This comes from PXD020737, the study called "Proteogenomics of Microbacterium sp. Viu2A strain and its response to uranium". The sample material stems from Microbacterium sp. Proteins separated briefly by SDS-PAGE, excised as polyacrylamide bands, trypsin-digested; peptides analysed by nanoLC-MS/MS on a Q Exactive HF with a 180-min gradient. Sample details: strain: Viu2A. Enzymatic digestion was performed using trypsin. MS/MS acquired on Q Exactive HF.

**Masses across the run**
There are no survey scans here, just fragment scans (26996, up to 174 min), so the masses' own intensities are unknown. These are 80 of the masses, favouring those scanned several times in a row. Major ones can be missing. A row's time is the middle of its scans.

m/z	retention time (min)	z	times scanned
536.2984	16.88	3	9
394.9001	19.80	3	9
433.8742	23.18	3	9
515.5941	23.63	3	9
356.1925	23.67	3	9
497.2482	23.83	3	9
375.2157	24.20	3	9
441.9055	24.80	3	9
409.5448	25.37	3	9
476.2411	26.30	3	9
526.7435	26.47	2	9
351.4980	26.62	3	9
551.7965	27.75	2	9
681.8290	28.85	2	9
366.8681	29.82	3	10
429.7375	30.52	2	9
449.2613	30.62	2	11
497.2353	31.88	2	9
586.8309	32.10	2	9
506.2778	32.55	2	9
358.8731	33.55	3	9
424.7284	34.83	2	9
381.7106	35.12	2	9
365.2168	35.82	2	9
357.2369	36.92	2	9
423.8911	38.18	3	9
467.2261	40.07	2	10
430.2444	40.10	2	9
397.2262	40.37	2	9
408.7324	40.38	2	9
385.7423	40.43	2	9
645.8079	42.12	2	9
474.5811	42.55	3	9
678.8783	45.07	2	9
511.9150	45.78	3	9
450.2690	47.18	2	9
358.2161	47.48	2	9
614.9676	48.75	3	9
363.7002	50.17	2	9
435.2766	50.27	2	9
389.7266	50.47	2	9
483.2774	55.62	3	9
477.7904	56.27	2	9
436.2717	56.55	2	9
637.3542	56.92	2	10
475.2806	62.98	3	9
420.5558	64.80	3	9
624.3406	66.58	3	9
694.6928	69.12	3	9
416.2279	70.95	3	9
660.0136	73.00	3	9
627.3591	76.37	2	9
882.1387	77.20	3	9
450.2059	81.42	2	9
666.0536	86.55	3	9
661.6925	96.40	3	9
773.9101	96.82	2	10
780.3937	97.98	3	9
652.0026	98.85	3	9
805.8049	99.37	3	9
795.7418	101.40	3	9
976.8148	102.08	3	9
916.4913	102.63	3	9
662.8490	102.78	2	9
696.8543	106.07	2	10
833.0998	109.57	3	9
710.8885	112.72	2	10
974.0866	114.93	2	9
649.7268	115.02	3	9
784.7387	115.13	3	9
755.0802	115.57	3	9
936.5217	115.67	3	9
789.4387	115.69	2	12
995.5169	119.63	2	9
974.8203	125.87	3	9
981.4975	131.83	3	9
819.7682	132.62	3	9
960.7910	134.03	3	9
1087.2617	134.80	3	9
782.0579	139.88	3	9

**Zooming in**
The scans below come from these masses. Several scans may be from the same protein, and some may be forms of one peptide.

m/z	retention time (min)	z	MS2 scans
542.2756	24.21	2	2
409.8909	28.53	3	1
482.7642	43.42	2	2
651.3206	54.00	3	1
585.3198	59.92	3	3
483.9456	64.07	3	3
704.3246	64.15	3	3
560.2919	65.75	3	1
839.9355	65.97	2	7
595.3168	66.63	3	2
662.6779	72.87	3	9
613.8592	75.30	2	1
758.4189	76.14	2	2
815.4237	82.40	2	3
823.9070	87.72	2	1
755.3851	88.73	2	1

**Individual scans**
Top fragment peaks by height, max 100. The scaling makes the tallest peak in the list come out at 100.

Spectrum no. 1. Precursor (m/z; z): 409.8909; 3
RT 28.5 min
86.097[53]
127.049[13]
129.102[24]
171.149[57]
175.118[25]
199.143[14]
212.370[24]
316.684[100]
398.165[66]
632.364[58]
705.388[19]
Proposed sequence: VVPGQDPGFRR
Assignment confidence: 90%
Other contenders: nothing close
Interpreted peaks:
- 175.118: y1
- 632.364: y5
- 316.684: y5^2
- 199.143: b2
- 171.149: a2
- 398.165: internal PGQD

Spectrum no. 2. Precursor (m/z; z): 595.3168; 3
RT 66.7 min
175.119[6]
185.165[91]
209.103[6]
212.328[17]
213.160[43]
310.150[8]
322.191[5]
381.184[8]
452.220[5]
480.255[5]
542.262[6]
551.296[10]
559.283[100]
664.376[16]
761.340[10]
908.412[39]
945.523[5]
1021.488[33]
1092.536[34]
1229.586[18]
Proposed sequence: VIVAATHAIFSDPASER
Assignment confidence: 99%
Other contenders: nothing close
Interpreted peaks:
- 175.119: y1
- 559.283: y5
- 761.340: y7
- 908.412: y8
- 1021.488: y9
- 1092.536: y10
- 1229.586: y11
- 213.160: b2
- 542.262: y5-17
- 185.165: a2
- 209.103: internal HA
- 310.150: internal ATH

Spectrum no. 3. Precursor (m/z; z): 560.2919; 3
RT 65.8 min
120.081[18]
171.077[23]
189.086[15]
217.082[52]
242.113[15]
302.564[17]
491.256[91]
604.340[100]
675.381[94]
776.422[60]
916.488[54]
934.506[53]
Proposed sequence: TDSTLGAVSATAITNTR
Assignment confidence: 90%
Other contenders: nothing close
Interpreted peaks:
- 491.256: y4
- 604.340: y5
- 675.381: y6
- 776.422: y7
- 934.506: y9
- 217.082: b2
- 916.488: y9-18
- 189.086: a2

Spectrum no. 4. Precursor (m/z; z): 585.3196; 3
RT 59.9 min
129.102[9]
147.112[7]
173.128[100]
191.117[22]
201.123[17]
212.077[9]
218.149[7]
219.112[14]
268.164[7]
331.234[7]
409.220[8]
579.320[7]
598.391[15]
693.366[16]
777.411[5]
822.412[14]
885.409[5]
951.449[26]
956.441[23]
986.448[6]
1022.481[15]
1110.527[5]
Proposed sequence: TVDLDRDNGVAPGIIAK
Assignment confidence: 90%
Other contenders: nothing close
Interpreted peaks:
- 147.112: y1
- 218.149: y2
- 331.234: y3
- 598.391: y6
- 777.411: y15^2
- 201.123: b2
- 986.448: b9
- 129.102: y1-18
- 173.128: a2
- 579.320: precursor-18^3
- 268.164: internal VAP

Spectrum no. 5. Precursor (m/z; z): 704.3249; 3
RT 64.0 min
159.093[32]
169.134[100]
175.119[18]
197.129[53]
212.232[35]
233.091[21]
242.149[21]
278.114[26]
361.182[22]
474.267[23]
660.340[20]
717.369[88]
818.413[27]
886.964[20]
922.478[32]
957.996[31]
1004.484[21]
Proposed sequence: YNPPHGGPADTDATGWIADR
Assignment confidence: 90%
Other contenders: nothing close
Interpreted peaks:
- 175.119: y1
- 361.182: y3
- 474.267: y4
- 660.340: y5
- 717.369: y6
- 818.413: y7
- 1004.484: y9
- 278.114: b2
- 159.093: immonium W

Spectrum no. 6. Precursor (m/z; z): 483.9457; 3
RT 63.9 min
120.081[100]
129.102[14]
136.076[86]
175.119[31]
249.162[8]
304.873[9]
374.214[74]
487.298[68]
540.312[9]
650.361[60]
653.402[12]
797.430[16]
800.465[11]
Proposed sequence: AKIPATAFYIAQR
Assignment confidence: 90%
Other contenders: nothing close
Interpreted peaks:
- 175.119: y1
- 374.214: y3
- 487.298: y4
- 650.361: y5
- 797.430: y6
- 653.402: b7
- 800.465: b8
- 120.081: immonium F
- 136.076: immonium Y

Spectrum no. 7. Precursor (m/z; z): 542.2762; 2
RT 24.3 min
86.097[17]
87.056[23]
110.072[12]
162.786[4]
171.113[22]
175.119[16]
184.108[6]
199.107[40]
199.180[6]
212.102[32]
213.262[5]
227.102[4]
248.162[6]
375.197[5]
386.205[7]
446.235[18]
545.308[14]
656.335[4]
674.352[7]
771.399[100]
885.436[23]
Proposed sequence: TPNPEVAAER
Assignment confidence: 99%
Other contenders: nothing close
Interpreted peaks:
- 175.119: y1
- 375.197: y3
- 446.235: y4
- 545.308: y5
- 674.352: y6
- 771.399: y7
- 386.205: y7^2
- 885.436: y8
- 199.107: b2
- 656.335: y6-18
- 171.113: a2
- 184.108: internal PN-28
- 212.102: internal PN
- 227.102: internal PE
- 87.056: immonium N

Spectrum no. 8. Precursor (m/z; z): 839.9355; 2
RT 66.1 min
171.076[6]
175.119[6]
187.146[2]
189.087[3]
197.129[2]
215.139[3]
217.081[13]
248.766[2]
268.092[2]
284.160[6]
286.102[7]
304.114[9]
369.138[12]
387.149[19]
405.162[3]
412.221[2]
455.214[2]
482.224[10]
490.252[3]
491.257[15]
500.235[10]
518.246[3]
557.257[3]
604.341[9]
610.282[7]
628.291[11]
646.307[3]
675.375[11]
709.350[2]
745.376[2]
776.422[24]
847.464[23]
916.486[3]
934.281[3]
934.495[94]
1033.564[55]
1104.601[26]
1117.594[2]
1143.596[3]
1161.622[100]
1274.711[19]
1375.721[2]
Same neutral mass as scan 3, at another charge and at about the same time. The peaks in common include scan 3's b2, y4, y5, y6, y7 and y9.
Proposed sequence: TDSTLGAVSATAITNTR
Assignment confidence: 99%
Other contenders: nothing close
Interpreted peaks:
- 175.119: y1
- 491.257: y4
- 604.341: y5
- 675.375: y6
- 776.422: y7
- 847.464: y8
- 934.495: y9
- 1033.564: y10
- 1104.601: y11
- 1161.622: y12
- 1274.711: y13
- 217.081: b2
- 304.114: b3
- 405.162: b4
- 518.246: b5
- 646.307: b7
- 745.376: b8
- 916.486: y9-18
- 286.102: b3-18
- 387.149: b4-18
- 500.235: b5-18
- 557.257: b6-18
- 628.291: b7-18
- 189.087: a2
- 490.252: a5
- 187.146: internal TL-28
- 197.129: internal TL-18
- 215.139: internal TL

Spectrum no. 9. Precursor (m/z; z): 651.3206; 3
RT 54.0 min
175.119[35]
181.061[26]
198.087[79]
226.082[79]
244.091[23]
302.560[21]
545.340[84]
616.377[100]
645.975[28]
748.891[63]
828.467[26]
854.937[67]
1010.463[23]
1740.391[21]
Proposed sequence: QDPDHETRDELAGVITR
Assignment confidence: 90%
Other contenders: nothing close
Interpreted peaks:
- 175.119: y1
- 545.340: y5
- 616.377: y6
- 748.891: y13^2
- 854.937: y15^2
- 244.091: b2
- 226.082: b2-18

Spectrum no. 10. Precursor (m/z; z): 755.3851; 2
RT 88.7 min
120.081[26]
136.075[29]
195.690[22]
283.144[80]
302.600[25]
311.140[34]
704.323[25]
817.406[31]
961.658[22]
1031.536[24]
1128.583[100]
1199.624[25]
Proposed sequence: FYAPTLIDADVER
Assignment confidence: 90%
Other contenders: nothing close
Interpreted peaks:
- 704.323: y6
- 817.406: y7
- 1031.536: y9
- 1128.583: y10
- 1199.624: y11
- 311.140: b2
- 283.144: a2
- 120.081: immonium F
- 136.075: immonium Y

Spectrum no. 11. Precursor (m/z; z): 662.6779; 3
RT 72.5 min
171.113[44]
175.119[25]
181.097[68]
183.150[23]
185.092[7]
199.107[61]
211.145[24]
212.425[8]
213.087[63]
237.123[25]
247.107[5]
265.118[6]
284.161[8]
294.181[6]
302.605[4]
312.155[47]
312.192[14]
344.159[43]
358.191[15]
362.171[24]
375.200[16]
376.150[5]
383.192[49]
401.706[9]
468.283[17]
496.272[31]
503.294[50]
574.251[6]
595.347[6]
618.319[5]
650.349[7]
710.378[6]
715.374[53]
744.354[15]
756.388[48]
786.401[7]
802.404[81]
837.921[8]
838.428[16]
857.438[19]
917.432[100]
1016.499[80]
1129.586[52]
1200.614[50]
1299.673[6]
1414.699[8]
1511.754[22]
Proposed sequence: IPTYPDVALVDSPDKAER
Assignment confidence: 99%
Other contenders: nothing close
Interpreted peaks:
- 175.119: y1
- 375.200: y3
- 503.294: y4
- 618.319: y5
- 715.374: y6
- 358.191: y6^2
- 802.404: y7
- 401.706: y7^2
- 917.432: y8
- 1016.499: y9
- 1129.586: y10
- 1200.614: y11
- 650.349: y12^2
- 1511.754: y14
- 756.388: y14^2
- 837.921: y15^2
- 211.145: b2
- 312.192: b3
- 786.401: b7
- 857.438: b8
- 294.181: b3-18
- 183.150: a2
- 171.113: internal VA
- 181.097: internal PT-18
- 185.092: internal SP
- 199.107: internal PT
- 213.087: internal PD
- 237.123: internal TY-28
- 247.107: internal TY-18
- 265.118: internal TY
- 312.155: internal PDV
- 344.159: internal PTY-18
- 362.171: internal PTY
- 376.150: internal YPD
- 383.192: internal PDVA
- 574.251: internal PTYPD
- 595.347: internal PDVALV

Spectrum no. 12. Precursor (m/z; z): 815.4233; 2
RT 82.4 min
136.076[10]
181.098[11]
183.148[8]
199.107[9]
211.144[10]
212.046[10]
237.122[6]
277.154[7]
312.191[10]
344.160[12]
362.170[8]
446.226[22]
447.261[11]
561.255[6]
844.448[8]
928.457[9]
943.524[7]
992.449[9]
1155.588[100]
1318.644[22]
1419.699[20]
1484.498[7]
Compared with scan 11, this peptide measures about 356.18 Da lighter. Shared peaks include scan 11's b2 and b3. Moved by the same mass: that scan's y7 to 446.226 (y4 here), y8 to 561.255 (y5 here), y11 to 844.448 (y8 here), y14 to 1155.588 (y11 here).
Proposed sequence: IPTYPDVALVDSPDK
Assignment confidence: 99%
Other contenders: nothing close
Interpreted peaks:
- 446.226: y4
- 561.255: y5
- 844.448: y8
- 943.524: y9
- 1155.588: y11
- 1318.644: y12
- 1419.699: y13
- 211.144: b2
- 312.191: b3
- 183.148: a2
- 181.098: internal PT-18
- 199.107: internal PT
- 344.160: internal PTY-18
- 362.170: internal PTY
- 136.076: immonium Y

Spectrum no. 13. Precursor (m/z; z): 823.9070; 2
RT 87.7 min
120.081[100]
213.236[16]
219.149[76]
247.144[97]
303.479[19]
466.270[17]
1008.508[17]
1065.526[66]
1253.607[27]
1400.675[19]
Proposed sequence: VFFSTGGGEAVETAFK
Assignment confidence: 90%
Other contenders: nothing close
Interpreted peaks:
- 466.270: y4
- 1008.508: y10
- 1065.526: y11
- 1253.607: y13
- 1400.675: y14
- 247.144: b2
- 219.149: a2
- 120.081: immonium F

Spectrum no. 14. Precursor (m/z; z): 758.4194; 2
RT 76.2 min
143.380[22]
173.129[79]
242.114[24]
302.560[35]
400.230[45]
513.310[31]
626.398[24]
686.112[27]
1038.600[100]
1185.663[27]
Proposed sequence: STAAFGGQGIILPQR
Assignment confidence: 90%
Other contenders: nothing close
Interpreted peaks:
- 400.230: y3
- 513.310: y4
- 626.398: y5
- 1038.600: y10
- 1185.663: y11
- 242.114: b3-18

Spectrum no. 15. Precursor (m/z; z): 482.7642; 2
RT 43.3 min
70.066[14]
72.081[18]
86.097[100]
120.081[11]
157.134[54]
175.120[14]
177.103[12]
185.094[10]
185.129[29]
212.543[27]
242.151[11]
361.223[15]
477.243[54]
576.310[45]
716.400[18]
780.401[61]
Proposed sequence: LAGFVGTGSR
Assignment confidence: 99%
Other contenders: nothing close
Interpreted peaks:
- 175.120: y1
- 477.243: y5
- 576.310: y6
- 780.401: y8
- 185.129: b2
- 242.151: b3
- 157.134: a2
- 72.081: immonium V
- 86.097: immonium L/I
- 120.081: immonium F

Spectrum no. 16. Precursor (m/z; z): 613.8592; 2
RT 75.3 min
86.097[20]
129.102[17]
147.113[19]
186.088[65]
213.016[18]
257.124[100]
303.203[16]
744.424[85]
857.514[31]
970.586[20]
Proposed sequence: ANALIAAGLEGVK
Assignment confidence: 99%
Other contenders: nothing close
Interpreted peaks:
- 147.113: y1
- 303.203: y3
- 744.424: y8
- 857.514: y9
- 970.586: y10
- 186.088: b2
- 257.124: b3
- 129.102: y1-18
- 86.097: immonium L/I

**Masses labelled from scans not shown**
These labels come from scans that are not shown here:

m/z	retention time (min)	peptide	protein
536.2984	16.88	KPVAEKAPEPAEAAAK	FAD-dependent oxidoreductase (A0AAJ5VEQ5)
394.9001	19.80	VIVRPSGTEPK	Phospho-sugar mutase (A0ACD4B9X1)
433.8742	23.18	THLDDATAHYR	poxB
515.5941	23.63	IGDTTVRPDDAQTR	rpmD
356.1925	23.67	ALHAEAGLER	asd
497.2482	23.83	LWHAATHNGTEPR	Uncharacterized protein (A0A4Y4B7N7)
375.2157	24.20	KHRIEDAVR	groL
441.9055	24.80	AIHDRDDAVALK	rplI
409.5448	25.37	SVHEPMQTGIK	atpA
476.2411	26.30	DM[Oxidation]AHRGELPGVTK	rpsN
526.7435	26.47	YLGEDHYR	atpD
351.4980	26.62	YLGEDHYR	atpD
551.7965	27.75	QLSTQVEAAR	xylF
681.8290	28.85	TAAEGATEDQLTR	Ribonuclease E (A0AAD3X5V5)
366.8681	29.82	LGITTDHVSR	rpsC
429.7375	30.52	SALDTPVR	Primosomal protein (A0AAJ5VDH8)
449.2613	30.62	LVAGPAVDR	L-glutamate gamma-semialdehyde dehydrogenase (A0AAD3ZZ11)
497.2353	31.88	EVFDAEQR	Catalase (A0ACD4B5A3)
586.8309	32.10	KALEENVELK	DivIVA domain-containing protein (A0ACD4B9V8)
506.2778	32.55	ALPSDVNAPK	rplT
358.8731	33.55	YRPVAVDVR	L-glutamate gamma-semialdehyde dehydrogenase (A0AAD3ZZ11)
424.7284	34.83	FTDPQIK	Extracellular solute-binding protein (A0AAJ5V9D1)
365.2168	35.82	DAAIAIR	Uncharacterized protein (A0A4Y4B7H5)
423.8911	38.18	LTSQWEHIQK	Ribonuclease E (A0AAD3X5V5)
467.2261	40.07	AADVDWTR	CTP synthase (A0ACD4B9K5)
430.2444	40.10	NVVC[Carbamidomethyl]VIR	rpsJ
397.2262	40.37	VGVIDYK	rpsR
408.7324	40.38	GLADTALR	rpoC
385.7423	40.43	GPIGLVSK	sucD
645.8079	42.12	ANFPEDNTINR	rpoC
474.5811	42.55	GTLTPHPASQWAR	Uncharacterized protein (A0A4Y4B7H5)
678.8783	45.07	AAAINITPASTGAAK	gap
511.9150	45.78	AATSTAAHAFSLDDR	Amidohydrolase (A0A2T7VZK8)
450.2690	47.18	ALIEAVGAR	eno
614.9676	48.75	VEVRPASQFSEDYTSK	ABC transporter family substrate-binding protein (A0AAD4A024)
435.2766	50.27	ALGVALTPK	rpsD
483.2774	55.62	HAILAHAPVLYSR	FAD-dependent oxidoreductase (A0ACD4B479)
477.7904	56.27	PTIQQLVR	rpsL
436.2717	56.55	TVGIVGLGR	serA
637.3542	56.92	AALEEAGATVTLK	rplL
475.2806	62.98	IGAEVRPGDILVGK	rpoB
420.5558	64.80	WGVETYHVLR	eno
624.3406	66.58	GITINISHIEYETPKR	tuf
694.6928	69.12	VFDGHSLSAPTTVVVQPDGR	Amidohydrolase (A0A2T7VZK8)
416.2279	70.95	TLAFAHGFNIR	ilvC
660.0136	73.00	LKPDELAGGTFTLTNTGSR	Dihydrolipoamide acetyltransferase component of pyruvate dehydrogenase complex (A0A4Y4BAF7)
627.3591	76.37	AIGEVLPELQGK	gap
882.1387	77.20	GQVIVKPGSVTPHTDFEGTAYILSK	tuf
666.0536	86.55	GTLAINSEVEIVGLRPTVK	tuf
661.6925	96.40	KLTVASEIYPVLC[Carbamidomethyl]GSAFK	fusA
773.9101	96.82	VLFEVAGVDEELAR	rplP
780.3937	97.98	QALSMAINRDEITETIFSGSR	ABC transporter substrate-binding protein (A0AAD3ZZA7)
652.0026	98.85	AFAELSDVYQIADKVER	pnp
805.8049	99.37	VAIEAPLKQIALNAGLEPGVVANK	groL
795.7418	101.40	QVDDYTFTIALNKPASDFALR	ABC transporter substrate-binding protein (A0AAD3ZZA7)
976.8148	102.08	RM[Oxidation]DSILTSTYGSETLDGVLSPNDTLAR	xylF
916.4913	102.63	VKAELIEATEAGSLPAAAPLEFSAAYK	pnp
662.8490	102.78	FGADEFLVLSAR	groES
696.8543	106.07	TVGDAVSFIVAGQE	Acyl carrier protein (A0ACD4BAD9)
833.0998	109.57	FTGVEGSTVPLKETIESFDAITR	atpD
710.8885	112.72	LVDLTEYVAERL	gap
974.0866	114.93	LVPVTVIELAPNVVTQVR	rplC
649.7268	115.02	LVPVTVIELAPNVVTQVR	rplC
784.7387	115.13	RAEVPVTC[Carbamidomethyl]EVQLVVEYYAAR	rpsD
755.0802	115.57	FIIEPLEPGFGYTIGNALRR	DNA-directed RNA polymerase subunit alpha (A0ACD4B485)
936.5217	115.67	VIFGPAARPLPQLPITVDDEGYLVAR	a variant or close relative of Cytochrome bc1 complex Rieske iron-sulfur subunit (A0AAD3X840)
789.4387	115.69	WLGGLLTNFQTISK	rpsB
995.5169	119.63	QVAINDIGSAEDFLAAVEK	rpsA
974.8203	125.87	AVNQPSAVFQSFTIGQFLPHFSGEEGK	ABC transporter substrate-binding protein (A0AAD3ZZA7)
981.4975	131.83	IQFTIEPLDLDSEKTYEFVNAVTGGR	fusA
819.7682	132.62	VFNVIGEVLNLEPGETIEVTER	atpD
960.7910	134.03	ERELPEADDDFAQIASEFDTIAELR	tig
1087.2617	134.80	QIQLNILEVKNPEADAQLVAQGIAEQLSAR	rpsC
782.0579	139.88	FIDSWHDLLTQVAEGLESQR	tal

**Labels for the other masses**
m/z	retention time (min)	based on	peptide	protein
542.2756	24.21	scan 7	TPNPEVAAER	pgm
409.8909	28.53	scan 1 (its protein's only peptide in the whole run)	VVPGQDPGFRR	DNA topoisomerase (A0AAJ5V6L3) (rests on one peptide)
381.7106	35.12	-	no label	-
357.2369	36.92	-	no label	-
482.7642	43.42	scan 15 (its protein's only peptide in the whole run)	LAGFVGTGSR	Rhamnan synthesis F family protein (A0ACD4B2B5) (rests on one peptide)
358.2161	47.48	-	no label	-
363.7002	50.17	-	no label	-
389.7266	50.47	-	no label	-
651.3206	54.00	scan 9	QDPDHETRDELAGVITR	Phospho-sugar mutase (A0ACD4B9X1)
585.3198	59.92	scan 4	TVDLDRDNGVAPGIIAK	Ribose-phosphate diphosphokinase (A0ACD4B9B2)
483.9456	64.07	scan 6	AKIPATAFYIAQR	rlmB
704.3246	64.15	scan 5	YNPPHGGPADTDATGWIADR	pgm
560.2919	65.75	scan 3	TDSTLGAVSATAITNTR	Amidohydrolase (A0A2T7VZK8)
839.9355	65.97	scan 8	TDSTLGAVSATAITNTR	Amidohydrolase (A0A2T7VZK8)
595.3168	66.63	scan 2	VIVAATHAIFSDPASER	Ribose-phosphate diphosphokinase (A0ACD4B9B2)
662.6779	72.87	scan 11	IPTYPDVALVDSPDKAER	Amidohydrolase (A0A2T7VZK8)
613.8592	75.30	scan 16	ANALIAAGLEGVK	pgm
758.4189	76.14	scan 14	STAAFGGQGIILPQR	rlmB
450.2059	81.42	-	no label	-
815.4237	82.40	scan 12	IPTYPDVALVDSPDK	Amidohydrolase (A0A2T7VZK8)
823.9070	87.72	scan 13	VFFSTGGGEAVETAFK	Aspartate aminotransferase family protein (A0ACD4B3P0)
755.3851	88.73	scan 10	FYAPTLIDADVER	ackA

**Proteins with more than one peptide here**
- Scans 2 and 4: 2 peptides of Ribose-phosphate diphosphokinase (NMQ05_06000, A0ACD4B9B2, Microbacterium maritypicum). These scans cover residues 7-23 and 272-288 of its 344 residues.
- Scans 3, 8, 11 and 12: 3 peptides of Amidohydrolase (DC432_14890, A0A2T7VZK8, Microbacterium testaceum). These scans cover residues 2-18 and 129-146 of its 388 residues.
- Scans 5, 7 and 16: 3 peptides of Phosphoglucomutase (Alpha-D-glucose-1,6-bisphosphate-dependent) (pgm, A0ACD4B4C6, Microbacterium maritypicum). These scans cover residues 28-37 and 159-191 of its 547 residues.
- Scans 6 and 14: 2 peptides of 23S rRNA (Guanosine(2251)-2'-O)-methyltransferase RlmB (rlmB, A0ACD4B478, Microbacterium maritypicum). These scans cover residues 104-116 and 204-218 of its 337 residues.